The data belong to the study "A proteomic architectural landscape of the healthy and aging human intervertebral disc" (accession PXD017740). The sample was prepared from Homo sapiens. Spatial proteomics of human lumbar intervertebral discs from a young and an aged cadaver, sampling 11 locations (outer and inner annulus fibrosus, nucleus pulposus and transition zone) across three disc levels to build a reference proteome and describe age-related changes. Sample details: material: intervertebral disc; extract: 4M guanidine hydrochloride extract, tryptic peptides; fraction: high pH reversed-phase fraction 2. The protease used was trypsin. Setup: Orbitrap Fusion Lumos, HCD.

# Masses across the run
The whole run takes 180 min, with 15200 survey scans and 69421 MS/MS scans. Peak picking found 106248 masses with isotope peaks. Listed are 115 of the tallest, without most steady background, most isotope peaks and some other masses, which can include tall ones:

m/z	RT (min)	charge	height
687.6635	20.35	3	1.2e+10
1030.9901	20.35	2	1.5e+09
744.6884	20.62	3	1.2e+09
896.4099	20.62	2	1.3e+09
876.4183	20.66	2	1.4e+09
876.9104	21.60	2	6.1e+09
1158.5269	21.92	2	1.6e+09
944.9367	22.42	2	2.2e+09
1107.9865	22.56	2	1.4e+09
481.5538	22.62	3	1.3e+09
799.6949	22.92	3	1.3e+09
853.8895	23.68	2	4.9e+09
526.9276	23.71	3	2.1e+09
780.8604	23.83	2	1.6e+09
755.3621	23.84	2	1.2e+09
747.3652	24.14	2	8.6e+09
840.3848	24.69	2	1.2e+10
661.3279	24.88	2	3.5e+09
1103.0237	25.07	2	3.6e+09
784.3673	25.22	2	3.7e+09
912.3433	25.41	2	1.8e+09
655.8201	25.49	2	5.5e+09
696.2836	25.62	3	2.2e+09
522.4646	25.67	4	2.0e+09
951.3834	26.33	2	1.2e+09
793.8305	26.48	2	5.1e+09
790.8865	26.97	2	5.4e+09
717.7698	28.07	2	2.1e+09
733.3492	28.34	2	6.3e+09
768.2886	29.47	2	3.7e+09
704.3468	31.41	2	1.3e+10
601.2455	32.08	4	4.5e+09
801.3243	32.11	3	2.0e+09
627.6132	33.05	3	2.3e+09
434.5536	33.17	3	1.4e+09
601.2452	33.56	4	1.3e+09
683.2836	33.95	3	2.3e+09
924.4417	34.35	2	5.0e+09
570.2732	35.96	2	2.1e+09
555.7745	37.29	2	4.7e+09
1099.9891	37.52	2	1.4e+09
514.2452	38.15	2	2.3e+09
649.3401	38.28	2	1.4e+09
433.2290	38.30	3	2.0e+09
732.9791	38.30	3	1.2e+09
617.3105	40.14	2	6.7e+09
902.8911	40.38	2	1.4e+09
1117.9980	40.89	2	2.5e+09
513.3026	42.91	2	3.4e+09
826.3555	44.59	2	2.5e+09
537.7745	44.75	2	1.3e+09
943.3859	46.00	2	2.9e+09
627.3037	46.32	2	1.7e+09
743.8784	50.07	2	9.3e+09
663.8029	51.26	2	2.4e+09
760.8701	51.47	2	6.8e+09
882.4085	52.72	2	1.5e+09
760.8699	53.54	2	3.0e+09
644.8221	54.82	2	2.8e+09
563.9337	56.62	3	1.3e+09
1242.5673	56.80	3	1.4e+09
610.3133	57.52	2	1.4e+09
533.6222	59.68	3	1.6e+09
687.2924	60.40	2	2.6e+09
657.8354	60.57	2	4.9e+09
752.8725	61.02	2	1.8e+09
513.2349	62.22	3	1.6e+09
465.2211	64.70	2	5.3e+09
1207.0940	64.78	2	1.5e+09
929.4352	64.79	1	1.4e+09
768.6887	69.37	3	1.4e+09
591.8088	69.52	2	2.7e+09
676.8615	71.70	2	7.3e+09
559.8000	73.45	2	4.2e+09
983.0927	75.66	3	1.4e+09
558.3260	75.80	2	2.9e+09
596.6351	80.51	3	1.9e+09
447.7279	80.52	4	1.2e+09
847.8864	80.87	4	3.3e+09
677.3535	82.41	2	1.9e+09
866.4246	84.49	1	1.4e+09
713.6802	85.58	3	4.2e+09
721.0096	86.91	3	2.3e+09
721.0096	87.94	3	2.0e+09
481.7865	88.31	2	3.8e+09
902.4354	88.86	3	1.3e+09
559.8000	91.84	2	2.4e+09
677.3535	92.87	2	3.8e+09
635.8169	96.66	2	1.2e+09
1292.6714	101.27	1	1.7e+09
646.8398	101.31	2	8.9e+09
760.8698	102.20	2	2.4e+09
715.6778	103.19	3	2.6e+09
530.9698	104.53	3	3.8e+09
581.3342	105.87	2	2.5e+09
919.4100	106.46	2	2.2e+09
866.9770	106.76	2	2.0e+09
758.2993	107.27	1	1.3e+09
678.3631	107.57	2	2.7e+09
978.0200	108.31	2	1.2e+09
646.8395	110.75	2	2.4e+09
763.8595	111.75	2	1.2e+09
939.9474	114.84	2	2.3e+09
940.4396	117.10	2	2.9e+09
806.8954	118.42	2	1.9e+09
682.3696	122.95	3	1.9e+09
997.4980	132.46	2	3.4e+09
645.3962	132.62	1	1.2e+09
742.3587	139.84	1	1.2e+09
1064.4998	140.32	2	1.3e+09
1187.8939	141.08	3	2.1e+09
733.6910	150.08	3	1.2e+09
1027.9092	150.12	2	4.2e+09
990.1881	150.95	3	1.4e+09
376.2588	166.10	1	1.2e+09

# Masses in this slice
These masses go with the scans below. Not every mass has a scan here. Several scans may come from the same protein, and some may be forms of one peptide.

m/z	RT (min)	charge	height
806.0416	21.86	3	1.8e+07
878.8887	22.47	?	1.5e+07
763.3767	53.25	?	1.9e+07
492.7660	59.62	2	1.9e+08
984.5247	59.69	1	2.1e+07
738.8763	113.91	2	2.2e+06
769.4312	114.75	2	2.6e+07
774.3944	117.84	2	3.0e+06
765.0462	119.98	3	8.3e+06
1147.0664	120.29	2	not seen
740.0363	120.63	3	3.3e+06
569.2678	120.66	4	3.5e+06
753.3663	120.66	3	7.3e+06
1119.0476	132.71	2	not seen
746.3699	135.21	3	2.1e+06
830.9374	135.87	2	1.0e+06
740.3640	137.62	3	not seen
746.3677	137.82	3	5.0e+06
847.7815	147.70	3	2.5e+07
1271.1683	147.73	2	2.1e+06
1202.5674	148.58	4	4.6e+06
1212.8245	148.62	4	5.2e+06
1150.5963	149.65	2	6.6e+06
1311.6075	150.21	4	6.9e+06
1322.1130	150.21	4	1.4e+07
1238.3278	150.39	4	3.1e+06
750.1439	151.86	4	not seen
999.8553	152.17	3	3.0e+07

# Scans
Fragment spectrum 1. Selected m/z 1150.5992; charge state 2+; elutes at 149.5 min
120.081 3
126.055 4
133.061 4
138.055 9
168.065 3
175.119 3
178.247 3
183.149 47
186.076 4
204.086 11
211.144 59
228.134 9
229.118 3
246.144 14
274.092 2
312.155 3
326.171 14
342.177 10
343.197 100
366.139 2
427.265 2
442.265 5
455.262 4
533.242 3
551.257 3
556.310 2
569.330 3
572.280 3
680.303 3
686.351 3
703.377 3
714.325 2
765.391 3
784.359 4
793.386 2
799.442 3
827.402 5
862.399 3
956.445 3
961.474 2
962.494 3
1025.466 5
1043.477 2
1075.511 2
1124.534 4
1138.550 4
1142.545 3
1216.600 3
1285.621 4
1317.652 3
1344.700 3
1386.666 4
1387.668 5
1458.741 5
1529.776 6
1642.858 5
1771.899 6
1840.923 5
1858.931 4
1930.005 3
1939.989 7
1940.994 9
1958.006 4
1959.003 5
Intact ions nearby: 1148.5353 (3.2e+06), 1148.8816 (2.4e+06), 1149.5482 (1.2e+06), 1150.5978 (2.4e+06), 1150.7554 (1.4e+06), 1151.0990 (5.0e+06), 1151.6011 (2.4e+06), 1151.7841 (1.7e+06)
Proposed sequence: LNNLTFLYLDHNALESVPLN
How sure: 0.99
Lower-ranked matches: none found
Annotated peaks:
120.081 3 Imm-F
126.055 4 unknown
133.061 4 y1
138.055 9 unknown
168.065 3 unknown
175.119 3 unknown
178.247 3 unknown
183.149 47 int(PL-CO)
186.076 4 unknown
204.086 11 unknown
211.144 59 int(PL)
228.134 9 b2
229.118 3 y2-NH3
246.144 14 y2
274.092 2 unknown
312.155 3 unknown
326.171 14 y3-NH3
342.177 10 b3
343.197 100 y3
366.139 2 unknown
427.265 2 a4
442.265 5 y4
455.262 4 b4
533.242 3 unknown
551.257 3 unknown
556.310 2 b5
569.330 3 unknown
572.280 3 unknown
680.303 3 unknown
686.351 3 b6-NH3
703.377 3 b6
714.325 2 unknown
765.391 3 b13^2
784.359 4 unknown
793.386 2 unknown
799.442 3 b7-NH3
827.402 5 unknown
862.399 3 unknown
956.445 3 unknown
961.474 2 unknown
962.494 3 b8-NH3
1025.466 5 unknown
1043.477 2 unknown
1075.511 2 unknown
1124.534 4 unknown
1138.550 4 unknown
1142.545 3 unknown
1216.600 3 unknown
1285.621 4 unknown
1317.652 3 unknown
1344.700 3 b11
1386.666 4 unknown
1387.668 5 unknown
1458.741 5 b12
1529.776 6 b13
1642.858 5 b14
1771.899 6 b15
1840.923 5 b16-H2O
1858.931 4 b16
1930.005 3 a17
1939.989 7 b17-H2O
1940.994 9 b17-H2O+i
1958.006 4 b17
1959.003 5 b17+i

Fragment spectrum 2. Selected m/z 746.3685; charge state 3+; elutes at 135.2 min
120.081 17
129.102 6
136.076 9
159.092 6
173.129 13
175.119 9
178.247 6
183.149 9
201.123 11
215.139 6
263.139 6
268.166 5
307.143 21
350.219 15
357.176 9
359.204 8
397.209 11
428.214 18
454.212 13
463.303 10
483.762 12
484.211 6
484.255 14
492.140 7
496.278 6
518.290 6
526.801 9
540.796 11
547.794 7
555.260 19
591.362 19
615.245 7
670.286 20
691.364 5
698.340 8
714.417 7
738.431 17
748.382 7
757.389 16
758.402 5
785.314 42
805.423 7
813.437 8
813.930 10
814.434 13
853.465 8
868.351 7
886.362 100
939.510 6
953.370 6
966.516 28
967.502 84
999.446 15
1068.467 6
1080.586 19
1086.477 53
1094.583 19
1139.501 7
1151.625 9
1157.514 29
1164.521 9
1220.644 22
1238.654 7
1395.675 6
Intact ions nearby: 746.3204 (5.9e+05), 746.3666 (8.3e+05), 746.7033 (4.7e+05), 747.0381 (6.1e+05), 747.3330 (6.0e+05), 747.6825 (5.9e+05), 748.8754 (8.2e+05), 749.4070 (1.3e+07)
Proposed sequence: VIHLQFN[+0.9840]NIASITDDTFC[+57.0215]K
How sure: 0.80
Lower-ranked matches: VIHLQFNN[+0.9840]IASITDDTFC[+57.0215]K (prob. 0.20)
These differ only in where the modification sits.
Annotated peaks (top candidate):
120.081 17 Imm-F
129.102 6 y1-H2O
136.076 9 unknown
159.092 6 unknown
173.129 13 int(SI-CO)
175.119 9 unknown
178.247 6 unknown
183.149 9 unknown
201.123 11 int(SI)
215.139 6 int(IT)
263.139 6 unknown
268.166 5 unknown
307.143 21 y2
350.219 15 b3
357.176 9 unknown
359.204 8 unknown
397.209 11 unknown
428.214 18 unknown
454.212 13 y3
463.303 10 b4
483.762 12 unknown
484.211 6 unknown
484.255 14 b8^2
492.140 7 unknown
496.278 6 unknown
518.290 6 unknown
526.801 9 unknown
540.796 11 b9^2
547.794 7 unknown
555.260 19 y4
591.362 19 b5
615.245 7 unknown
670.286 20 y5
691.364 5 unknown
698.340 8 unknown
714.417 7 unknown
738.431 17 b6
748.382 7 unknown
757.389 16 unknown
758.402 5 unknown
785.314 42 y6
805.423 7 unknown
813.437 8 unknown
813.930 10 unknown
814.434 13 unknown
853.465 8 b7
868.351 7 y7-H2O
886.362 100 y7
939.510 6 a8
953.370 6 unknown
966.516 28 unknown
967.502 84 b8
999.446 15 y8
1068.467 6 y9-H2O
1080.586 19 b9
1086.477 53 y9
1094.583 19 unknown
1139.501 7 y10-H2O
1151.625 9 b10
1157.514 29 y10
1164.521 9 unknown
1220.644 22 b11-H2O
1238.654 7 b11
1395.675 6 unknown

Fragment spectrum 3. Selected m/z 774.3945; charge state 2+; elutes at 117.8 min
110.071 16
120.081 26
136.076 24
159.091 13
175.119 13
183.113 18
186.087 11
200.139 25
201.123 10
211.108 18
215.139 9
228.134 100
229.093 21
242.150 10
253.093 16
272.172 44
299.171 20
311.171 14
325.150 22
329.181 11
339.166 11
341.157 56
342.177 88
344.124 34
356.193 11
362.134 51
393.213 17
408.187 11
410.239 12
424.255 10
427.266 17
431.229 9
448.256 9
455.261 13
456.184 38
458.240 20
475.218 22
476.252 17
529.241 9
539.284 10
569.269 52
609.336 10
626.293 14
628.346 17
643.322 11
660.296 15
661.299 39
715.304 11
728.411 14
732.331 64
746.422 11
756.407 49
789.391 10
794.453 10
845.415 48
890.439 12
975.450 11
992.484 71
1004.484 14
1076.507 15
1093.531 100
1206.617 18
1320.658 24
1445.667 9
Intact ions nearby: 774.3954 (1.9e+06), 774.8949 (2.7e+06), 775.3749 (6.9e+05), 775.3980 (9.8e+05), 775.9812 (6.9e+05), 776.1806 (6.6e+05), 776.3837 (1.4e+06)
Compared with scan 1, the neutral mass is about 752.41 Da lighter. Shared peaks include that scan's b2, b3 and b4.
Proposed sequence: LNNLTFLYLDHNA
How sure: 0.99
Lower-ranked matches: none found
Annotated peaks:
110.071 16 Imm-H
120.081 26 Imm-F
136.076 24 Imm-Y
159.091 13 unknown
175.119 13 unknown
183.113 18 unknown
186.087 11 y2-H2O
200.139 25 a2
201.123 10 unknown
211.108 18 b2-NH3
215.139 9 int(LT)
228.134 100 b2
229.093 21 int(NN)
242.150 10 unknown
253.093 16 int(DH)
272.172 44 unknown
299.171 20 unknown
311.171 14 int(NLT-H2O)
325.150 22 b3-NH3
329.181 11 int(NLT)
339.166 11 unknown
341.157 56 y3
342.177 88 b3
344.124 34 unknown
356.193 11 unknown
362.134 51 unknown
393.213 17 unknown
408.187 11 unknown
410.239 12 unknown
424.255 10 unknown
427.266 17 a4
431.229 9 unknown
448.256 9 unknown
455.261 13 b4
456.184 38 y4
458.240 20 unknown
475.218 22 unknown
476.252 17 int(NLTF)
529.241 9 int(YLDH)
539.284 10 b5-NH3
569.269 52 y5
609.336 10 unknown
626.293 14 unknown
628.346 17 unknown
643.322 11 unknown
660.296 15 unknown
661.299 39 unknown
715.304 11 y6-NH3
728.411 14 unknown
732.331 64 y6
746.422 11 unknown
756.407 49 unknown
789.391 10 unknown
794.453 10 unknown
845.415 48 y7
890.439 12 unknown
975.450 11 y8-NH3
992.484 71 y8
1004.484 14 unknown
1076.507 15 y9-NH3
1093.531 100 y9
1206.617 18 y10
1320.658 24 y11
1445.667 9 unknown

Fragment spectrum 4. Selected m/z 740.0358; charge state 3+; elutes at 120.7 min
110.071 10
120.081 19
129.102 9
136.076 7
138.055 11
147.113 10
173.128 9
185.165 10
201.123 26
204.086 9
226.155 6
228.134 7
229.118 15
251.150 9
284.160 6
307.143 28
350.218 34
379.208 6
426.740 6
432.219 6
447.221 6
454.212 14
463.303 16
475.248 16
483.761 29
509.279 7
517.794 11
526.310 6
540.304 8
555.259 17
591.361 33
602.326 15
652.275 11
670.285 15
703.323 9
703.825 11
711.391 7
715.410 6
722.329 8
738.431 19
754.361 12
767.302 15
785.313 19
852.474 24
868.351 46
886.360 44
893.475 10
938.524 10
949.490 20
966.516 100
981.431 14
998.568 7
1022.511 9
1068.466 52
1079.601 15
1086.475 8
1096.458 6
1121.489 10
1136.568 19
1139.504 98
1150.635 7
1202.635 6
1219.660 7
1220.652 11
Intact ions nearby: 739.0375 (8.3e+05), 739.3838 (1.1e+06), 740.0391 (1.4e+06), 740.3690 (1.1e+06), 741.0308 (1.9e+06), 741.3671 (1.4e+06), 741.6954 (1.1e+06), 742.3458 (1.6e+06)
Proposed sequence: VIHLQFNNIASIT[-18.0106]DDTFC[+57.0215]K
How sure: 0.55
Lower-ranked matches: VIHLQFNNIASITD[-18.0106]DTFC[+57.0215]K (prob. 0.20); VIHLQFNNIAS[-18.0106]ITDDTFC[+57.0215]K (prob. 0.10)
These differ only in where the modification sits.
Annotated peaks (top candidate):
110.071 10 Imm-H
120.081 19 Imm-F
129.102 9 y1-H2O
136.076 7 unknown
138.055 11 unknown
147.113 10 y1
173.128 9 int(SI-CO)
185.165 10 a2
201.123 26 int(SI)
204.086 9 unknown
226.155 6 unknown
228.134 7 int(NI)
229.118 15 unknown
251.150 9 int(IH)
284.160 6 int(SIT[-18.0106])
307.143 28 y2
350.218 34 b3
379.208 6 int(HLQ)
426.740 6 b7^2
432.219 6 unknown
447.221 6 unknown
454.212 14 y3
463.303 16 b4
475.248 16 b8-NH3^2
483.761 29 b8^2
509.279 7 unknown
517.794 11 unknown
526.310 6 unknown
540.304 8 b9^2
555.259 17 y4
591.361 33 b5
602.326 15 unknown
652.275 11 y5-H2O
670.285 15 y5
703.323 9 unknown
703.825 11 unknown
711.391 7 unknown
715.410 6 unknown
722.329 8 unknown
738.431 19 b6
754.361 12 unknown
767.302 15 y6-H2O
785.313 19 y6
852.474 24 b7
868.351 46 y7
886.360 44 unknown
893.475 10 unknown
938.524 10 a8
949.490 20 b8-NH3
966.516 100 b8
981.431 14 y8
998.568 7 unknown
1022.511 9 unknown
1068.466 52 y9
1079.601 15 b9
1086.475 8 unknown
1096.458 6 unknown
1121.489 10 y10-H2O
1136.568 19 unknown
1139.504 98 y10
1150.635 7 b10
1202.635 6 unknown
1219.660 7 b11-H2O
1220.652 11 b11-NH3

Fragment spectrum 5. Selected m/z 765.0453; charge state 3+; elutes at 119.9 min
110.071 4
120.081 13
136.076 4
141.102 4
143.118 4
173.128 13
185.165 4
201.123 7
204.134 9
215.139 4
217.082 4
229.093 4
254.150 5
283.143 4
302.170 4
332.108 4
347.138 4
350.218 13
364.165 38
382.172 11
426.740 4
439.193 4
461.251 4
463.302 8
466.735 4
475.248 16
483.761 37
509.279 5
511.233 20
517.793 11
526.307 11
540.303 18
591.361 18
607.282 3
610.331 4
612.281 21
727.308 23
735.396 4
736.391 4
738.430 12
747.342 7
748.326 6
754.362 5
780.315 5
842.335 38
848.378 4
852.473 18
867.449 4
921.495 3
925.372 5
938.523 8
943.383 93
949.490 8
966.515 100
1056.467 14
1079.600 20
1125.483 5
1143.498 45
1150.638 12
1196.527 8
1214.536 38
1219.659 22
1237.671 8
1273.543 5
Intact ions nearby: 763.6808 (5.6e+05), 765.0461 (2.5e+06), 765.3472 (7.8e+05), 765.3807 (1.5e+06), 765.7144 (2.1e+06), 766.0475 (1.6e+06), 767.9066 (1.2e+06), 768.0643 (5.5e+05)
Proposed sequence: not identified

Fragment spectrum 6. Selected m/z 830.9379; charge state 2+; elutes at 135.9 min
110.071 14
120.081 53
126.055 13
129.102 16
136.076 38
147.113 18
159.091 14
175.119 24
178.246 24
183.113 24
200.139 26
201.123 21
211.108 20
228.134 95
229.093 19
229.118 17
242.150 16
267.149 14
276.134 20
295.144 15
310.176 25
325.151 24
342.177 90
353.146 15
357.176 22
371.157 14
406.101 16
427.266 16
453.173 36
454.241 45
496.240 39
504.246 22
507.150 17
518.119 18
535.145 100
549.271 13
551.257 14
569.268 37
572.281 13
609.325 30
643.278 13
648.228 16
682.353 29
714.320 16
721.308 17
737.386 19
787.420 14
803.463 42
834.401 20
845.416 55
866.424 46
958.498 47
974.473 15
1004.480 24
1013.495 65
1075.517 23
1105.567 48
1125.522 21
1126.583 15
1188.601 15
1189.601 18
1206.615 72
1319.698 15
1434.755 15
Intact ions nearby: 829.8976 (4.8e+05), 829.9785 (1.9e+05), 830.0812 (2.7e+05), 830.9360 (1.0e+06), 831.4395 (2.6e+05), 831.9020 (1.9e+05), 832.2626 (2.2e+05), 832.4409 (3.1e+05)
Against scan 3, this peptide measures about 113.09 Da heavier. The peaks in common include that scan's b2 and b3. Shifted by that mass: that scan's y3 to 454.241 (y4 here), y4 to 569.268 (y5 here), y5 to 682.353 (y6 here), y6 to 845.416 (y7 here), y7 to 958.498 (y8 here).
Proposed sequence: LNNLTFLYLDHNAL
How sure: 0.99
Lower-ranked matches: none found
Annotated peaks:
110.071 14 Imm-H
120.081 53 Imm-F
126.055 13 unknown
129.102 16 unknown
136.076 38 Imm-Y
147.113 18 unknown
159.091 14 unknown
175.119 24 unknown
178.246 24 unknown
183.113 24 unknown
200.139 26 a2
201.123 21 int(LD-CO)
211.108 20 b2-NH3
228.134 95 b2
229.093 19 int(NN)
229.118 17 int(LD)
242.150 16 unknown
267.149 14 unknown
276.134 20 unknown
295.144 15 unknown
310.176 25 unknown
325.151 24 b3-NH3
342.177 90 b3
353.146 15 unknown
357.176 22 unknown
371.157 14 unknown
406.101 16 unknown
427.266 16 unknown
453.173 36 unknown
454.241 45 y4
496.240 39 unknown
504.246 22 unknown
507.150 17 unknown
518.119 18 unknown
535.145 100 unknown
549.271 13 unknown
551.257 14 y5-H2O
569.268 37 y5
572.281 13 unknown
609.325 30 unknown
643.278 13 unknown
648.228 16 unknown
682.353 29 y6
714.320 16 unknown
721.308 17 unknown
737.386 19 unknown
787.420 14 unknown
803.463 42 unknown
834.401 20 unknown
845.416 55 y7
866.424 46 unknown
958.498 47 y8
974.473 15 unknown
1004.480 24 unknown
1013.495 65 unknown
1075.517 23 unknown
1105.567 48 y9
1125.522 21 unknown
1126.583 15 unknown
1188.601 15 y10-H2O
1189.601 18 y10-H2O+i
1206.615 72 y10
1319.698 15 y11
1434.755 15 unknown

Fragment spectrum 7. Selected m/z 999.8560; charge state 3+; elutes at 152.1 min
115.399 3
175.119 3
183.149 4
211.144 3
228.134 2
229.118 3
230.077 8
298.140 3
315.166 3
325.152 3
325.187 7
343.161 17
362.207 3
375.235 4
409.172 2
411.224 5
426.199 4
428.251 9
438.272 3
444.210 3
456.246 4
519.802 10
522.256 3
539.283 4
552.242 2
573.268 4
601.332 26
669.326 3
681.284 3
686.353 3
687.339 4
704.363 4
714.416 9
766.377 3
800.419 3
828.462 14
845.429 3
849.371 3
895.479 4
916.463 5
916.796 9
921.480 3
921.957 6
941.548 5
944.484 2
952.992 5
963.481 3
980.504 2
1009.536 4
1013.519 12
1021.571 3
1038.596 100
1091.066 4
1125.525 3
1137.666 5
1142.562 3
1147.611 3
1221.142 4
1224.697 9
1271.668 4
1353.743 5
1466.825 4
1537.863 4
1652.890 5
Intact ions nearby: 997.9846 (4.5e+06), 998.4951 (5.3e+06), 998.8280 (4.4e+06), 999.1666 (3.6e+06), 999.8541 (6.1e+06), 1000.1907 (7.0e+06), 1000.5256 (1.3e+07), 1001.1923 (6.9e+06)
Proposed sequence: LNN[+0.9840]LTFLYLDHN[+0.9840]ALESVPLNLPESLR
How sure: 0.55
Lower-ranked matches: LN[+0.9840]NLTFLYLDHN[+0.9840]ALESVPLNLPESLR (prob. 0.45)
These differ only in where the modification sits.
Annotated peaks (top candidate):
115.399 3 unknown
175.119 3 y1
183.149 4 int(PL-CO)
211.144 3 int(PL)
228.134 2 b2
229.118 3 int(N[+0.9840]L)
230.077 8 int(NN[+0.9840])
298.140 3 unknown
315.166 3 a3
325.152 3 b3-H2O
325.187 7 int(PLN)
343.161 17 b3
362.207 3 int(LTF)
375.235 4 y3
409.172 2 unknown
411.224 5 unknown
426.199 4 unknown
428.251 9 a4
438.272 3 int(PLNL)
444.210 3 int(NN[+0.9840]LT)
456.246 4 b4
519.802 10 y9^2
522.256 3 unknown
539.283 4 b5-H2O
552.242 2 unknown
573.268 4 unknown
601.332 26 y5
669.326 3 unknown
681.284 3 unknown
686.353 3 b6-H2O
687.339 4 b6-NH3
704.363 4 b6
714.416 9 y6
766.377 3 b13^2
800.419 3 b7-NH3
828.462 14 y7
845.429 3 unknown
849.371 3 unknown
895.479 4 y16^2
916.463 5 unknown
916.796 9 unknown
921.480 3 unknown
921.957 6 b16-H2O^2
941.548 5 y8
944.484 2 y17-NH3^2
952.992 5 y17^2
963.481 3 b8-NH3
980.504 2 b8
1009.536 4 y18^2
1013.519 12 unknown
1021.571 3 y9-NH3
1038.596 100 y9
1091.066 4 y19^2
1125.525 3 unknown
1137.666 5 y10
1142.562 3 unknown
1147.611 3 y20^2
1221.142 4 y21^2
1224.697 9 y11
1271.668 4 y22^2
1353.743 5 y12
1466.825 4 y13
1537.863 4 y14
1652.890 5 y15

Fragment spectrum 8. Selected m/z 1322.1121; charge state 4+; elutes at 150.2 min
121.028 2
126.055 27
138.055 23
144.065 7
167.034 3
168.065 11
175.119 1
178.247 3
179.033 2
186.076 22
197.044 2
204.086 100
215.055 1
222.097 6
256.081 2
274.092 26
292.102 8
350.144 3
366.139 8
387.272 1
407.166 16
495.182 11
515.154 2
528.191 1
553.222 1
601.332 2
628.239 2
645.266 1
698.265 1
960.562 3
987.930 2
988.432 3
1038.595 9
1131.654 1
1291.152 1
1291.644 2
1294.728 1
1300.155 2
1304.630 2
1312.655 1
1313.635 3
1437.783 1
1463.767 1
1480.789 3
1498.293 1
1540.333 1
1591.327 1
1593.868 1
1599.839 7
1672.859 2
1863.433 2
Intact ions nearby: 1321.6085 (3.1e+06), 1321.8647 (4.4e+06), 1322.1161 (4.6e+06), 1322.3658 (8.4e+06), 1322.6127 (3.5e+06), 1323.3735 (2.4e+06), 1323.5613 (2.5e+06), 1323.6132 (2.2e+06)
Proposed sequence: unidentified

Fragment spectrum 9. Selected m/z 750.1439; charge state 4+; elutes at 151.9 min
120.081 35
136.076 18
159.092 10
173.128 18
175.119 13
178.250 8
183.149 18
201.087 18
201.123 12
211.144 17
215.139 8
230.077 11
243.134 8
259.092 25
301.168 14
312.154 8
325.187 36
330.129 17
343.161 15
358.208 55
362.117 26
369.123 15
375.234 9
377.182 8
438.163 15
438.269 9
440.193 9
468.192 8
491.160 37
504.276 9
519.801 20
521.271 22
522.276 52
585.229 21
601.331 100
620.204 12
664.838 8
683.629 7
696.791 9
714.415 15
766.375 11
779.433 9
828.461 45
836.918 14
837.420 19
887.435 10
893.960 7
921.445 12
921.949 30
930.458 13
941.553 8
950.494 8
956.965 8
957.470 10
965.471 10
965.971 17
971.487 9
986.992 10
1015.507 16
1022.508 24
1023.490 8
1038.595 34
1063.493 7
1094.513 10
Proposed sequence: LN[+0.9840]NLTFLYLDHN[+0.9840]ALESVPLNLPESLR
How sure: 0.60
Lower-ranked matches: LNN[+0.9840]LTFLYLDHN[+0.9840]ALESVPLNLPESLR (prob. 0.30)
These differ only in where the modification sits.
Annotated peaks (top candidate):
120.081 35 Imm-F
136.076 18 Imm-Y
159.092 10 unknown
173.128 18 unknown
175.119 13 y1
178.250 8 unknown
183.149 18 int(PL-CO)
201.087 18 unknown
201.123 12 a2
211.144 17 int(PL)
215.139 8 int(LT)
230.077 11 int(N[+0.9840]N)
243.134 8 int(LE)
259.092 25 unknown
301.168 14 y5^2
312.154 8 unknown
325.187 36 int(PLN)
330.129 17 unknown
343.161 15 b3
358.208 55 y3-NH3
362.117 26 unknown
369.123 15 unknown
375.234 9 y3
377.182 8 unknown
438.163 15 unknown
438.269 9 int(PLNL)
440.193 9 unknown
468.192 8 unknown
491.160 37 unknown
504.276 9 y4
519.801 20 y9^2
521.271 22 unknown
522.276 52 unknown
585.229 21 unknown
601.331 100 y5
620.204 12 unknown
664.838 8 b11-NH3^2
683.629 7 unknown
696.791 9 unknown
714.415 15 y6
766.375 11 b13^2
779.433 9 unknown
828.461 45 y7
836.918 14 unknown
837.420 19 unknown
887.435 10 b15^2
893.960 7 unknown
921.445 12 unknown
921.949 30 b16-H2O^2
930.458 13 unknown
941.553 8 y8
950.494 8 unknown
956.965 8 unknown
957.470 10 unknown
965.471 10 unknown
965.971 17 unknown
971.487 9 b17-H2O^2
986.992 10 unknown
1015.507 16 unknown
1022.508 24 unknown
1023.490 8 unknown
1038.595 34 y9
1063.493 7 unknown
1094.513 10 unknown

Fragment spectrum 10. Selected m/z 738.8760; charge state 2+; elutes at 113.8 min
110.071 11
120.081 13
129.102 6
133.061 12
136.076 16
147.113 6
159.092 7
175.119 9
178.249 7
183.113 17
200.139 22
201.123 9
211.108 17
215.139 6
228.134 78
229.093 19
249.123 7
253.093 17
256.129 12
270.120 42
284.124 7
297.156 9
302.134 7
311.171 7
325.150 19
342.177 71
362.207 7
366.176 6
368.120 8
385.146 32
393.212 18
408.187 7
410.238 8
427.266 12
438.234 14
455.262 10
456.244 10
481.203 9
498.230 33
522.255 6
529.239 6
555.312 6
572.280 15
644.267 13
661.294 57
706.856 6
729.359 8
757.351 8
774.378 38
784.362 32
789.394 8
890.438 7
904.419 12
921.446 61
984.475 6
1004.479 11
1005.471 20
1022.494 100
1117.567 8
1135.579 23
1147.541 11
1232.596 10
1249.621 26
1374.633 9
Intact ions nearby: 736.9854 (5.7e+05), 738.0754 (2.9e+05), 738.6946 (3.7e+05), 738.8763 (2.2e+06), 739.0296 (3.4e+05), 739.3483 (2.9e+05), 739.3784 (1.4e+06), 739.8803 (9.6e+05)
Against scan 3, this peptide measures about 71.04 Da lighter. Recurring here: scan 3's b2, b3 and b4. Shifted by that mass: scan 3's y3 to 270.120 (y2 here), y4 to 385.146 (y3 here), y5 to 498.230 (y4 here), y6 to 661.294 (y5 here), y7 to 774.378 (y6 here).
Proposed sequence: LNNLTFLYLDHN
How sure: 0.99
Lower-ranked matches: none found
Annotated peaks:
110.071 11 Imm-H
120.081 13 Imm-F
129.102 6 unknown
133.061 12 y1
136.076 16 Imm-Y
147.113 6 unknown
159.092 7 unknown
175.119 9 unknown
178.249 7 unknown
183.113 17 unknown
200.139 22 a2
201.123 9 unknown
211.108 17 b2-NH3
215.139 6 int(LT)
228.134 78 b2
229.093 19 int(NN)
249.123 7 int(TF)
253.093 17 y2-NH3
256.129 12 unknown
270.120 42 y2
284.124 7 unknown
297.156 9 unknown
302.134 7 unknown
311.171 7 unknown
325.150 19 b3-NH3
342.177 71 b3
362.207 7 int(LTF)
366.176 6 int(LDH)
368.120 8 y3-NH3
385.146 32 y3
393.212 18 unknown
408.187 7 unknown
410.238 8 unknown
427.266 12 a4
438.234 14 b4-NH3
455.262 10 b4
456.244 10 unknown
481.203 9 y4-NH3
498.230 33 y4
522.255 6 unknown
529.239 6 int(YLDH)
555.312 6 unknown
572.280 15 unknown
644.267 13 y5-NH3
661.294 57 y5
706.856 6 unknown
729.359 8 unknown
757.351 8 y6-NH3
774.378 38 y6
784.362 32 unknown
789.394 8 unknown
890.438 7 unknown
904.419 12 y7-NH3
921.446 61 y7
984.475 6 unknown
1004.479 11 y8-H2O
1005.471 20 y8-NH3
1022.494 100 y8
1117.567 8 y9-H2O
1135.579 23 y9
1147.541 11 unknown
1232.596 10 y10-NH3
1249.621 26 y10
1374.633 9 unknown

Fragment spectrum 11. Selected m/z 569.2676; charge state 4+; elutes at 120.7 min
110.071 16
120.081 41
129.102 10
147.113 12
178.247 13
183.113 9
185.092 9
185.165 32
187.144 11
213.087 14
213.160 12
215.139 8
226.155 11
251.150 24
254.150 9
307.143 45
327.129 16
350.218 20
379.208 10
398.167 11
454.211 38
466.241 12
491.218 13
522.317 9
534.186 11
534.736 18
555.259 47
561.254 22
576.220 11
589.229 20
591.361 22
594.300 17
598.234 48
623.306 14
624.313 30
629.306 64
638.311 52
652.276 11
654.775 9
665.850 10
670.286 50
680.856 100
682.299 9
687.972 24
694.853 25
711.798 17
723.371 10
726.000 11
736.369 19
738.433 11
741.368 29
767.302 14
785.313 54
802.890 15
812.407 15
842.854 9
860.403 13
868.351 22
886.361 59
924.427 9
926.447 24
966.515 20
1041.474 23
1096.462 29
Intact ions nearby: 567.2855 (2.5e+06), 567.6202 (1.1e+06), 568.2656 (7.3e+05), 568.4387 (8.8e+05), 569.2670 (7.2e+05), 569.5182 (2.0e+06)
Proposed sequence: unassigned

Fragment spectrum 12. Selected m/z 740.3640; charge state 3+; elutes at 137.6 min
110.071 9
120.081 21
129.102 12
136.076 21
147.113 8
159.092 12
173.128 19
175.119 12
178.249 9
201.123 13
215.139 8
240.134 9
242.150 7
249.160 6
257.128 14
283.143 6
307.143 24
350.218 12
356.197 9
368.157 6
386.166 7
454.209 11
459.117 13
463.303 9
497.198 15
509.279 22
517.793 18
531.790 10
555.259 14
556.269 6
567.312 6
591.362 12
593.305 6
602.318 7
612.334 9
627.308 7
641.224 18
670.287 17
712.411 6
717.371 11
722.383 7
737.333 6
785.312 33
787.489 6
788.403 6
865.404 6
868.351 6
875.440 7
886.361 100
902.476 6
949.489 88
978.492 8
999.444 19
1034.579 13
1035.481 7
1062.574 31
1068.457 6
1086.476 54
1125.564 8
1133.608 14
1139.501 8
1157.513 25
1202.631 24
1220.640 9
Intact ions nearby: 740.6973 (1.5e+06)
Proposed sequence: VIHLQFN[-17.0265]NIASITDDTFC[+57.0215]K
How sure: 0.35
Lower-ranked matches: VIHLQFNN[-17.0265]IASITDDTFC[+57.0215]K (prob. 0.35)
These differ only in where the modification sits.
Annotated peaks (top candidate):
110.071 9 Imm-H
120.081 21 Imm-F
129.102 12 y1-H2O
136.076 21 unknown
147.113 8 y1
159.092 12 unknown
173.128 19 int(SI-CO)
175.119 12 unknown
178.249 9 unknown
201.123 13 int(SI)
215.139 8 int(IT)
240.134 9 unknown
242.150 7 int(LQ)
249.160 6 unknown
257.128 14 unknown
283.143 6 unknown
307.143 24 y2
350.218 12 b3
356.197 9 unknown
368.157 6 unknown
386.166 7 unknown
454.209 11 y3
459.117 13 unknown
463.303 9 b4
497.198 15 unknown
509.279 22 unknown
517.793 18 unknown
531.790 10 b9^2
555.259 14 y4
556.269 6 unknown
567.312 6 b10^2
591.362 12 b5
593.305 6 unknown
602.318 7 unknown
612.334 9 unknown
627.308 7 unknown
641.224 18 unknown
670.287 17 y5
712.411 6 unknown
717.371 11 unknown
722.383 7 unknown
737.333 6 unknown
785.312 33 y6
787.489 6 unknown
788.403 6 unknown
865.404 6 unknown
868.351 6 y7-H2O
875.440 7 unknown
886.361 100 y7
902.476 6 unknown
949.489 88 b8
978.492 8 unknown
999.444 19 y8
1034.579 13 a9
1035.481 7 unknown
1062.574 31 b9
1068.457 6 y9-H2O
1086.476 54 y9
1125.564 8 unknown
1133.608 14 b10
1139.501 8 y10-H2O
1157.513 25 y10
1202.631 24 b11-H2O
1220.640 9 b11

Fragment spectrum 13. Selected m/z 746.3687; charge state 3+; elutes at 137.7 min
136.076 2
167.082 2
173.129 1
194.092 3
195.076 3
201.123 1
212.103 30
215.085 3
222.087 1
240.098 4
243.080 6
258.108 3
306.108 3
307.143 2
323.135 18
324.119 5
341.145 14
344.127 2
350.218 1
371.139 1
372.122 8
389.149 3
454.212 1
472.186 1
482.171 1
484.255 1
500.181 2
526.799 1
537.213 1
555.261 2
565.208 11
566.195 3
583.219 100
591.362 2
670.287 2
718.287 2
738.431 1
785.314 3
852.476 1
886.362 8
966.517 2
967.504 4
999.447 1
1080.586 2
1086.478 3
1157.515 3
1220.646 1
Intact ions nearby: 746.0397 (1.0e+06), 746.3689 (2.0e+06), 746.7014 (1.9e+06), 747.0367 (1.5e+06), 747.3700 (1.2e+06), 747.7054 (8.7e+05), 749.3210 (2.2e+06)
Proposed sequence: VIHLQFNN[+0.9840]IASITDDTFC[+57.0215]K
How sure: 0.85
Lower-ranked matches: none found
Annotated peaks:
136.076 2 unknown
167.082 2 unknown
173.129 1 unknown
194.092 3 unknown
195.076 3 unknown
201.123 1 unknown
212.103 30 unknown
215.085 3 unknown
222.087 1 unknown
240.098 4 unknown
243.080 6 unknown
258.108 3 unknown
306.108 3 unknown
307.143 2 y2
323.135 18 unknown
324.119 5 unknown
341.145 14 unknown
344.127 2 unknown
350.218 1 b3
371.139 1 unknown
372.122 8 unknown
389.149 3 unknown
454.212 1 y3
472.186 1 unknown
482.171 1 unknown
484.255 1 b8^2
500.181 2 unknown
526.799 1 unknown
537.213 1 unknown
555.261 2 y4
565.208 11 unknown
566.195 3 unknown
583.219 100 unknown
591.362 2 b5
670.287 2 y5
718.287 2 unknown
738.431 1 b6
785.314 3 y6
852.476 1 b7
886.362 8 y7
966.517 2 unknown
967.504 4 b8
999.447 1 y8
1080.586 2 b9
1086.478 3 y9
1157.515 3 y10
1220.646 1 b11-H2O

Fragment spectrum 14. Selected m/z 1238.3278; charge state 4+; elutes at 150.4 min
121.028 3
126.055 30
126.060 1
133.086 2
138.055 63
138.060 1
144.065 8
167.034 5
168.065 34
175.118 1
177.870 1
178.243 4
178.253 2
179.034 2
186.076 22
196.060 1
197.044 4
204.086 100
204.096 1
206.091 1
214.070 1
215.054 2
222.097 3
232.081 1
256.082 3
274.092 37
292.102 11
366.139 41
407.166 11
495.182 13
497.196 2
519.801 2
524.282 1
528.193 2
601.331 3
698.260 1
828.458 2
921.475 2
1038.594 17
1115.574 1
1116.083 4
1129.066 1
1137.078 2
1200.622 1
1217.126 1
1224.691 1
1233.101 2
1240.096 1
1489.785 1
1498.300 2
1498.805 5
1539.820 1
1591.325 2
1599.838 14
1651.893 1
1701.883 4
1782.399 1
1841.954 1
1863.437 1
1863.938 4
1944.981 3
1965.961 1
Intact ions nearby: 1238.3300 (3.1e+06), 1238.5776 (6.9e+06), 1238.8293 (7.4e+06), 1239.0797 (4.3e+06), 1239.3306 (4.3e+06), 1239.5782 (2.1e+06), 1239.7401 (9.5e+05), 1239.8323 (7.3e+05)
Proposed sequence: LNNLTFLYLDHNALESVPLNLPESLR, glycosylated (about 1955 Da of glycan, composition uncertain)
How sure: 0.90
Lower-ranked matches: none found
Annotated peaks:
121.028 3 unknown
126.055 30 unknown
126.060 1 unknown
133.086 2 unknown
138.055 63 oxonium HexNAc fragment
138.060 1 unknown
144.065 8 oxonium HexNAc fragment
167.034 5 unknown
168.065 34 oxonium HexNAc-2H2O
175.118 1 y1
177.870 1 unknown
178.243 4 unknown
178.253 2 unknown
179.034 2 unknown
186.076 22 oxonium HexNAc-H2O
196.060 1 unknown
197.044 4 unknown
204.086 100 oxonium HexNAc
204.096 1 unknown
206.091 1 unknown
214.070 1 unknown
215.054 2 unknown
222.097 3 unknown
232.081 1 unknown
256.082 3 unknown
274.092 37 oxonium NeuAc-H2O
292.102 11 oxonium NeuAc
366.139 41 oxonium HexHexNAc
407.166 11 unknown
495.182 13 unknown
497.196 2 unknown
519.801 2 y9^2
524.282 1 unknown
528.193 2 oxonium Hex2HexNAc
601.331 3 y5
698.260 1 unknown
828.458 2 y7
921.475 2 unknown
1038.594 17 y9
1115.574 1 unknown
1116.083 4 unknown
1129.066 1 unknown
1137.078 2 unknown
1200.622 1 unknown
1217.126 1 unknown
1224.691 1 y11
1233.101 2 unknown
1240.096 1 unknown
1489.785 1 unknown
1498.300 2 Y0^2
1498.805 5 Y0^2+i
1539.820 1 unknown
1591.325 2 unknown
1599.838 14 Y1^2
1651.893 1 y15
1701.883 4 unknown
1782.399 1 Y3^2
1841.954 1 unknown
1863.437 1 Y4^2
1863.938 4 Y4^2+i
1944.981 3 unknown
1965.961 1 unknown

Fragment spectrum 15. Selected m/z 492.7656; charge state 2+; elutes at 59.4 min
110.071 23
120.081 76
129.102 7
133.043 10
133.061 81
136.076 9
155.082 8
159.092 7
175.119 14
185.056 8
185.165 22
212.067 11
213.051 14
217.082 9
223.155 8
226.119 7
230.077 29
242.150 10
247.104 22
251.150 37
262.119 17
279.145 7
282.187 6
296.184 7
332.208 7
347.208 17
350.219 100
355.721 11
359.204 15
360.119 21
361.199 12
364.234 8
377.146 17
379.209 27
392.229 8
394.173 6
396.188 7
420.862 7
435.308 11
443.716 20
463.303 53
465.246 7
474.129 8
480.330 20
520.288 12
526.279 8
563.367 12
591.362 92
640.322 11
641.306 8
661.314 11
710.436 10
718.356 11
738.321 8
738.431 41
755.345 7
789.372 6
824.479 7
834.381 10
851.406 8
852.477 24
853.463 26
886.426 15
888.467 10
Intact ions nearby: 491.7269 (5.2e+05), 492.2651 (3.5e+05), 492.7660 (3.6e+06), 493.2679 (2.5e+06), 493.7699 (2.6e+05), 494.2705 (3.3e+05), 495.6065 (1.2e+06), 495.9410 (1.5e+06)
Against scan 13, the neutral mass is about 1252.57 Da lighter. Shared peaks include scan 13's b3, b5, b6 and b7.
Proposed sequence: VIHLQFNN
How sure: 0.98
Lower-ranked matches: none found
Annotated peaks:
110.071 23 Imm-H
120.081 76 Imm-F
129.102 7 unknown
133.043 10 unknown
133.061 81 y1
136.076 9 unknown
155.082 8 unknown
159.092 7 unknown
175.119 14 unknown
185.056 8 unknown
185.165 22 a2
212.067 11 unknown
213.051 14 unknown
217.082 9 unknown
223.155 8 int(IH-CO)
226.119 7 unknown
230.077 29 y2-NH3
242.150 10 int(LQ)
247.104 22 y2
251.150 37 int(IH)
262.119 17 int(FN)
279.145 7 unknown
282.187 6 unknown
296.184 7 b5^2
332.208 7 b3-H2O
347.208 17 unknown
350.219 100 b3
355.721 11 unknown
359.204 15 unknown
360.119 21 unknown
361.199 12 unknown
364.234 8 int(IHL)
377.146 17 y3-NH3
379.209 27 int(HLQ)
392.229 8 unknown
394.173 6 y3
396.188 7 unknown
420.862 7 unknown
435.308 11 a4
443.716 20 unknown
463.303 53 b4
465.246 7 unknown
474.129 8 unknown
480.330 20 unknown
520.288 12 unknown
526.279 8 int(HLQF)
563.367 12 a5
591.362 92 b5
640.322 11 unknown
641.306 8 unknown
661.314 11 unknown
710.436 10 a6
718.356 11 unknown
738.321 8 unknown
738.431 41 b6
755.345 7 y6-NH3
789.372 6 unknown
824.479 7 a7
834.381 10 unknown
851.406 8 unknown
852.477 24 b7
853.463 26 unknown
886.426 15 unknown
888.467 10 unknown

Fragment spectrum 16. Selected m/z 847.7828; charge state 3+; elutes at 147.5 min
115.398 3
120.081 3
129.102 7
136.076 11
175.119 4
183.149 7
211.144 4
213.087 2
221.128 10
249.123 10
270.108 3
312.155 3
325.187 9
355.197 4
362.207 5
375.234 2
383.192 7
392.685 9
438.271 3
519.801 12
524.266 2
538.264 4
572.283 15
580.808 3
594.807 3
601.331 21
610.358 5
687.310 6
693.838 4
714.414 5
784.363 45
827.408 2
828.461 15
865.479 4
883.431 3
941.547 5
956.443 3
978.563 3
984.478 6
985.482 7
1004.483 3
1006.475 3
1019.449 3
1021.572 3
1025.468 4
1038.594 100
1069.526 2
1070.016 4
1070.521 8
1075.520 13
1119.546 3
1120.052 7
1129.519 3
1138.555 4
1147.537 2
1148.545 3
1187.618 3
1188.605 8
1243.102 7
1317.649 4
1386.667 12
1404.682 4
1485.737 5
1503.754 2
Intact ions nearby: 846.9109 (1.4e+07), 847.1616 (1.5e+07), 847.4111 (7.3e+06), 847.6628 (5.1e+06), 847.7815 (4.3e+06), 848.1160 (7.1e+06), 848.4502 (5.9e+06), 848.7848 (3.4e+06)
Proposed sequence: TFLYLDHNALESVPLNLPESLR
How sure: 0.99
Lower-ranked matches: none found
Annotated peaks:
115.398 3 unknown
120.081 3 Imm-F
129.102 7 unknown
136.076 11 Imm-Y
175.119 4 y1
183.149 7 int(PL-CO)
211.144 4 int(PL)
213.087 2 unknown
221.128 10 a2
249.123 10 b2
270.108 3 unknown
312.155 3 unknown
325.187 9 int(PLN)
355.197 4 unknown
362.207 5 b3
375.234 2 y3
383.192 7 unknown
392.685 9 unknown
438.271 3 int(PLNL)
519.801 12 y9^2
524.266 2 unknown
538.264 4 b9^2
572.283 15 unknown
580.808 3 unknown
594.807 3 b10^2
601.331 21 y5
610.358 5 unknown
687.310 6 unknown
693.838 4 b12-H2O^2
714.414 5 y6
784.363 45 unknown
827.408 2 unknown
828.461 15 y7
865.479 4 unknown
883.431 3 unknown
941.547 5 y8
956.443 3 unknown
978.563 3 unknown
984.478 6 unknown
985.482 7 unknown
1004.483 3 b8
1006.475 3 unknown
1019.449 3 unknown
1021.572 3 y9-NH3
1025.468 4 unknown
1038.594 100 y9
1069.526 2 unknown
1070.016 4 unknown
1070.521 8 unknown
1075.520 13 b9
1119.546 3 unknown
1120.052 7 unknown
1129.519 3 unknown
1138.555 4 unknown
1147.537 2 unknown
1148.545 3 unknown
1187.618 3 unknown
1188.605 8 b10
1243.102 7 unknown
1317.649 4 b11
1386.667 12 b12-H2O
1404.682 4 b12
1485.737 5 b13-H2O
1503.754 2 b13

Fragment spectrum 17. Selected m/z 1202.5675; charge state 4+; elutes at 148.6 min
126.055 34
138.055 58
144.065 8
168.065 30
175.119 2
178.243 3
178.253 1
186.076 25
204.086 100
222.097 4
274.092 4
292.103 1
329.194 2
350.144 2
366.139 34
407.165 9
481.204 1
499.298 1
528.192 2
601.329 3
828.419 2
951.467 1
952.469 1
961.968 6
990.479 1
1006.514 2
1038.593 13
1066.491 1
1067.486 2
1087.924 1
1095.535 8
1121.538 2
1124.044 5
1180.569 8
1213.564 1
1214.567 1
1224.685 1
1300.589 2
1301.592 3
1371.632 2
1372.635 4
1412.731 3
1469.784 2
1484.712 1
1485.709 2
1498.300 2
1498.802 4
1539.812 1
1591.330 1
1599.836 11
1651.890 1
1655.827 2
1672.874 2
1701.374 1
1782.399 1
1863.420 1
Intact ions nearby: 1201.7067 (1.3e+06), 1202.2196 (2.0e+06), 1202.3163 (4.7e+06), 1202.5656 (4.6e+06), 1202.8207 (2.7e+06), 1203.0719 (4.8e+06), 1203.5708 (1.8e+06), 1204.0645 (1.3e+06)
Proposed sequence: LNNLTFLYLDHNALESVPLNLPESLR with an N-glycan of about 1810 Da, composition not settled, taking the precursor as the M+2 isotope peak
How sure: 0.90
Lower-ranked matches: none found
Annotated peaks:
126.055 34 unknown
138.055 58 oxonium HexNAc fragment
144.065 8 oxonium HexNAc fragment
168.065 30 oxonium HexNAc-2H2O
175.119 2 y1
178.243 3 unknown
178.253 1 unknown
186.076 25 oxonium HexNAc-H2O
204.086 100 oxonium HexNAc
222.097 4 unknown
274.092 4 unknown
292.103 1 unknown
329.194 2 unknown
350.144 2 unknown
366.139 34 oxonium HexHexNAc
407.165 9 unknown
481.204 1 unknown
499.298 1 unknown
528.192 2 oxonium Hex2HexNAc
601.329 3 y5
828.419 2 unknown
951.467 1 unknown
952.469 1 unknown
961.968 6 unknown
990.479 1 unknown
1006.514 2 unknown
1038.593 13 y9
1066.491 1 unknown
1067.486 2 unknown
1087.924 1 unknown
1095.535 8 unknown
1121.538 2 unknown
1124.044 5 unknown
1180.569 8 unknown
1213.564 1 unknown
1214.567 1 unknown
1224.685 1 y11
1300.589 2 unknown
1301.592 3 unknown
1371.632 2 unknown
1372.635 4 unknown
1412.731 3 unknown
1469.784 2 unknown
1484.712 1 unknown
1485.709 2 unknown
1498.300 2 Y0^2
1498.802 4 Y0^2+i
1539.812 1 unknown
1591.330 1 unknown
1599.836 11 Y1^2
1651.890 1 y15
1655.827 2 unknown
1672.874 2 Y1+Fuc^2
1701.374 1 Y2^2
1782.399 1 Y3^2
1863.420 1 Y4^2

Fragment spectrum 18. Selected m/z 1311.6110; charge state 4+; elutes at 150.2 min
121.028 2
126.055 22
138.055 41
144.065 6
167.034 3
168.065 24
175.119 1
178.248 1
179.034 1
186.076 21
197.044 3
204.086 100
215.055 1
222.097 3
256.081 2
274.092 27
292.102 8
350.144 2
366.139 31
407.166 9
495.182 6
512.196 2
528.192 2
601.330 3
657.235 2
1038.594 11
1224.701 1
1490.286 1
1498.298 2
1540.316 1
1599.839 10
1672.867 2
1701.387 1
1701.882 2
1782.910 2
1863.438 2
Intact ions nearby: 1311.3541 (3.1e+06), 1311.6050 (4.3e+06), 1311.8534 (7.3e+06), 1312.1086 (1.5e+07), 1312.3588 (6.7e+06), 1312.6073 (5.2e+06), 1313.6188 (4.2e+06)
Proposed sequence: not identified

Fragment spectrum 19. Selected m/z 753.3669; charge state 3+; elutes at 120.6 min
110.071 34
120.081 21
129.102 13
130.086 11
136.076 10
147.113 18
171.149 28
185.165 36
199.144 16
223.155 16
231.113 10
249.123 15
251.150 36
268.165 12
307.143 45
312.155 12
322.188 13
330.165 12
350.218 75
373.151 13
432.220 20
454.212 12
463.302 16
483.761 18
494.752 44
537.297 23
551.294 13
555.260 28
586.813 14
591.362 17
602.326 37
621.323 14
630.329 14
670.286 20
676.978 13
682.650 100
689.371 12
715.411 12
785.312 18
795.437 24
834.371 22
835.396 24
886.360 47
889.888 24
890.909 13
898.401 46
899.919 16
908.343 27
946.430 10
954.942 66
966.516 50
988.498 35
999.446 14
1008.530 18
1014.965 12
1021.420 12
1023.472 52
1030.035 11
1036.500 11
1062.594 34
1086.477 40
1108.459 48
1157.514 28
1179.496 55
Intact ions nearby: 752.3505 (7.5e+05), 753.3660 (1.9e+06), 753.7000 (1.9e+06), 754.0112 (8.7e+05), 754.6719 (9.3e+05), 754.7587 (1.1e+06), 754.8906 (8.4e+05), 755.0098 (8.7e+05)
Proposed sequence: not identified

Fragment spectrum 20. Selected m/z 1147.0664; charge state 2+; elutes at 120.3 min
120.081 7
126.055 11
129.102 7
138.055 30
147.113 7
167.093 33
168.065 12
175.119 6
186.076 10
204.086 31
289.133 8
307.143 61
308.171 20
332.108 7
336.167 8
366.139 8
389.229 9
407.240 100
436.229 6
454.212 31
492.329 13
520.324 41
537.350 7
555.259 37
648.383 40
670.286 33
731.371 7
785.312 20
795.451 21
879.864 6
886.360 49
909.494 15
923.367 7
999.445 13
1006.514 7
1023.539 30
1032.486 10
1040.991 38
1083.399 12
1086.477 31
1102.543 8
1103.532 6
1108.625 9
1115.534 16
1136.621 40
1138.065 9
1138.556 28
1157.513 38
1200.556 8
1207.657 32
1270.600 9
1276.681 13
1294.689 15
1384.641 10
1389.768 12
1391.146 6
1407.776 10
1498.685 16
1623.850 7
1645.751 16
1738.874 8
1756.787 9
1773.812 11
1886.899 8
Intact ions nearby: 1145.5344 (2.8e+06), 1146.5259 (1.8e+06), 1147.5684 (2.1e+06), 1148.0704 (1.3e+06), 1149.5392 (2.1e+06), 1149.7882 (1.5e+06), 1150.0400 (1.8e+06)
Relative to scan 13, this peptide measures about 56.03 Da heavier. The peaks in common include that scan's y3, y4, y5, y6, y7, y8, y9 and y10. Moved by the same mass: that scan's b8 to 1023.539, b9 to 1136.621.
Proposed sequence: VIH[+57.0215]LQFNNIASITDDTFC[+57.0215]K
How sure: 0.75
Lower-ranked matches: none found
Annotated peaks:
120.081 7 Imm-F
126.055 11 unknown
129.102 7 y1-H2O
138.055 30 unknown
147.113 7 y1
167.093 33 unknown
168.065 12 unknown
175.119 6 unknown
186.076 10 unknown
204.086 31 unknown
289.133 8 y2-H2O
307.143 61 y2
308.171 20 int(IH[+57.0215])
332.108 7 int(TDD)
336.167 8 unknown
366.139 8 unknown
389.229 9 b3-H2O
407.240 100 b3
436.229 6 int(H[+57.0215]LQ)
454.212 31 y3
492.329 13 a4
520.324 41 b4
537.350 7 unknown
555.259 37 y4
648.383 40 b5
670.286 33 y5
731.371 7 unknown
785.312 20 y6
795.451 21 b6
879.864 6 unknown
886.360 49 y7
909.494 15 b7
923.367 7 unknown
999.445 13 y8
1006.514 7 b8-NH3
1023.539 30 b8
1032.486 10 y17-NH3^2
1040.991 38 y17^2
1083.399 12 unknown
1086.477 31 y9
1102.543 8 unknown
1103.532 6 unknown
1108.625 9 a9
1115.534 16 unknown
1136.621 40 b9
1138.065 9 parent-H2O^2
1138.556 28 parent-NH3^2
1157.513 38 y10
1200.556 8 unknown
1207.657 32 b10
1270.600 9 y11
1276.681 13 b11-H2O
1294.689 15 b11
1384.641 10 y12
1389.768 12 b12-H2O
1391.146 6 unknown
1407.776 10 b12
1498.685 16 y13
1623.850 7 b14
1645.751 16 y14
1738.874 8 b15
1756.787 9 y15-NH3
1773.812 11 y15
1886.899 8 y16

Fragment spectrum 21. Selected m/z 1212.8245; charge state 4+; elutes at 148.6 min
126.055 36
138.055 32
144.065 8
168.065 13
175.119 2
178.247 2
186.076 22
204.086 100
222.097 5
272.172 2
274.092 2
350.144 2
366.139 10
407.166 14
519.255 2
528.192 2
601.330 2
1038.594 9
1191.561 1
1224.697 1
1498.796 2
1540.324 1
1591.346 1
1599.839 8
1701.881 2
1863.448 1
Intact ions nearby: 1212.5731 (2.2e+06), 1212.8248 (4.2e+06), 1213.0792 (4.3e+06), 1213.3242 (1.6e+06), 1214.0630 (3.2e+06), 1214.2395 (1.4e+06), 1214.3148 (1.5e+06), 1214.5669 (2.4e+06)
Proposed sequence: no reliable match

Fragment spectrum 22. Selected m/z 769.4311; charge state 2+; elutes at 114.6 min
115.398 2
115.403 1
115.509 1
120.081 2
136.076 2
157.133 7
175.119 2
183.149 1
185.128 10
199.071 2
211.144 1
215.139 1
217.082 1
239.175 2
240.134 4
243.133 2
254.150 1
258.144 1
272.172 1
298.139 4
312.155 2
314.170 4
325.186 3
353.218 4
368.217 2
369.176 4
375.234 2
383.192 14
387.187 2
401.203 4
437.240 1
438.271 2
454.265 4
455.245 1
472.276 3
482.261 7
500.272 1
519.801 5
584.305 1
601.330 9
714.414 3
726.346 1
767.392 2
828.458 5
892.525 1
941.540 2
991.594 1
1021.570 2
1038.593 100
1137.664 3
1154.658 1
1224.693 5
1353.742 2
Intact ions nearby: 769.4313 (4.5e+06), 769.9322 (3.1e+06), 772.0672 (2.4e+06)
Against scan 16, the neutral mass is about 1003.48 Da lighter. Shared peaks include scan 16's y1, y3, y5, y6, y7, y8, y9 and y9^2. Moved by the same mass: that scan's b10 to 185.128 (b2 here), b11 to 314.170 (b3 here), b12 to 401.203 (b4 here), b13 to 500.272 (b5 here).
Proposed sequence: ALESVPLNLPESLR
How sure: 0.99
Lower-ranked matches: none found
Annotated peaks:
115.398 2 unknown
115.403 1 unknown
115.509 1 unknown
120.081 2 unknown
136.076 2 unknown
157.133 7 a2
175.119 2 y1
183.149 1 int(PL-CO)
185.128 10 b2
199.071 2 int(ES-H2O)
211.144 1 int(PL)
215.139 1 int(LE-CO)
217.082 1 int(ES)
239.175 2 unknown
240.134 4 unknown
243.133 2 int(LE)
254.150 1 unknown
258.144 1 unknown
272.172 1 unknown
298.139 4 unknown
312.155 2 unknown
314.170 4 b3
325.186 3 int(PLN)
353.218 4 unknown
368.217 2 unknown
369.176 4 unknown
375.234 2 y3
383.192 14 b4-H2O
387.187 2 unknown
401.203 4 b4
437.240 1 unknown
438.271 2 int(PLNL)
454.265 4 unknown
455.245 1 unknown
472.276 3 a5
482.261 7 b5-H2O
500.272 1 b5
519.801 5 y9^2
584.305 1 y5-NH3
601.330 9 y5
714.414 3 y6
726.346 1 unknown
767.392 2 unknown
828.458 5 y7
892.525 1 unknown
941.540 2 y8
991.594 1 unknown
1021.570 2 y9-NH3
1038.593 100 y9
1137.664 3 y10
1154.658 1 unknown
1224.693 5 y11
1353.742 2 y12

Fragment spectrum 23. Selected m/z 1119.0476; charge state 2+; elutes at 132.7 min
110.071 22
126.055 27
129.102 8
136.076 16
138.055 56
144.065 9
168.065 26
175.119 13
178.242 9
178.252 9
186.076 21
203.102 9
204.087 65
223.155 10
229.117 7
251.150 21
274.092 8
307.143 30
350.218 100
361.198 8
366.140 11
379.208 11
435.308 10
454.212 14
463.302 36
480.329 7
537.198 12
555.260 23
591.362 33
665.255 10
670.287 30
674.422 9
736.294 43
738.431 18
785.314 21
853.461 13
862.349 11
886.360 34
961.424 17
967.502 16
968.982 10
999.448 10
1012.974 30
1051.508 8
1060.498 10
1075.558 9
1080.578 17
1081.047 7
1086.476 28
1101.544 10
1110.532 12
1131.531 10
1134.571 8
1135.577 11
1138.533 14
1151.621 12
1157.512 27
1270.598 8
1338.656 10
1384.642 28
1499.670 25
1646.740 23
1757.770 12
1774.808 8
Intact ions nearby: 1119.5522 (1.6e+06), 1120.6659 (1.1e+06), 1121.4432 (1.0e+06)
The same neutral mass as scan 13, at another charge, but 5 min earlier. A modification may sit on another residue here, which would move the fragments between the two sites. Shared peaks include scan 13's y3, y4, y5, y6, y7, y8, y9 and y10.
Proposed sequence: VIHLQFN[+0.9840]NIASITDDTFC[+57.0215]K
How sure: 0.99
Lower-ranked matches: none found
Annotated peaks:
110.071 22 Imm-H
126.055 27 unknown
129.102 8 y1-H2O
136.076 16 unknown
138.055 56 unknown
144.065 9 unknown
168.065 26 unknown
175.119 13 unknown
178.242 9 unknown
178.252 9 unknown
186.076 21 unknown
203.102 9 unknown
204.087 65 unknown
223.155 10 int(IH-CO)
229.117 7 unknown
251.150 21 int(IH)
274.092 8 unknown
307.143 30 y2
350.218 100 b3
361.198 8 unknown
366.140 11 unknown
379.208 11 int(HLQ)
435.308 10 a4
454.212 14 y3
463.302 36 b4
480.329 7 unknown
537.198 12 unknown
555.260 23 y4
591.362 33 b5
665.255 10 unknown
670.287 30 y5
674.422 9 unknown
736.294 43 unknown
738.431 18 b6
785.314 21 y6
853.461 13 b7
862.349 11 unknown
886.360 34 y7
961.424 17 unknown
967.502 16 b8
968.982 10 unknown
999.448 10 y8
1012.974 30 y17^2
1051.508 8 unknown
1060.498 10 unknown
1075.558 9 unknown
1080.578 17 b9
1081.047 7 unknown
1086.476 28 y9
1101.544 10 unknown
1110.532 12 parent-NH3^2
1131.531 10 unknown
1134.571 8 unknown
1135.577 11 unknown
1138.533 14 unknown
1151.621 12 b10
1157.512 27 y10
1270.598 8 y11
1338.656 10 unknown
1384.642 28 y12
1499.670 25 y13
1646.740 23 y14
1757.770 12 y15-NH3
1774.808 8 y15

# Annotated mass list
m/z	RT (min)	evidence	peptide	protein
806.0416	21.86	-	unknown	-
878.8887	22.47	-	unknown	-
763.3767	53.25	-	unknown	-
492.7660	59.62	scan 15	VIHLQFNN	OGN
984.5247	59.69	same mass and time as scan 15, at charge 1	VIHLQFNN	OGN
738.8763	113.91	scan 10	LNNLTFLYLDHN	OGN
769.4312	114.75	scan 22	ALESVPLNLPESLR	OGN
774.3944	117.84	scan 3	LNNLTFLYLDHNA	OGN
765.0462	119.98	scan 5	unknown	-
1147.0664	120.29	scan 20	VIH[+57.0215]LQFNNIASITDDTFC[+57.0215]K (uncertain)	OGN, if the peptide is right
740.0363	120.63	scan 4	VIHLQFNNIASIT[-18.0106]DDTFC[+57.0215]K (site uncertain)	OGN
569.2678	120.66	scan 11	unknown	-
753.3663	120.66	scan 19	unknown	-
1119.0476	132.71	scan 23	VIHLQFN[+0.9840]NIASITDDTFC[+57.0215]K	OGN
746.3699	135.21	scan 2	VIHLQFN[+0.9840]NIASITDDTFC[+57.0215]K (site uncertain)	OGN
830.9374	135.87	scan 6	LNNLTFLYLDHNAL	OGN
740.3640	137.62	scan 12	VIHLQFN[-17.0265]NIASITDDTFC[+57.0215]K (only a guess)	OGN, if the peptide is right
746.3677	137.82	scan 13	VIHLQFNN[+0.9840]IASITDDTFC[+57.0215]K	OGN
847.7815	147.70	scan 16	TFLYLDHNALESVPLNLPESLR	OGN
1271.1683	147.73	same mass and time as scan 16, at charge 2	TFLYLDHNALESVPLNLPESLR	OGN
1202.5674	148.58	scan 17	LNNLTFLYLDHNALESVPLNLPESLR plus an N-glycan near 1810 Da; its composition is open, taking the precursor as the M+2 isotope peak	OGN
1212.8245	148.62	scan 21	unknown	-
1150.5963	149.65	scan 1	LNNLTFLYLDHNALESVPLN	OGN
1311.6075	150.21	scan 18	unknown	-
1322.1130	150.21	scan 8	unknown	-
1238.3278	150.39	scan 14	LNNLTFLYLDHNALESVPLNLPESLR, glycosylated (about 1955 Da of glycan, composition uncertain)	OGN
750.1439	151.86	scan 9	LN[+0.9840]NLTFLYLDHN[+0.9840]ALESVPLNLPESLR (site uncertain)	OGN
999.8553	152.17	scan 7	LNN[+0.9840]LTFLYLDHN[+0.9840]ALESVPLNLPESLR (site uncertain)	OGN

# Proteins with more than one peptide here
- Scans 1, 2, 3, 4, 6, 7, 9, 10, 13, 14, 15, 16, 17, 22 and 23: 9 peptides of Mimecan (OGN, P20774). These scans cover residues 212-256 of its 298 residues. Scans 12 and 20 may belong here too.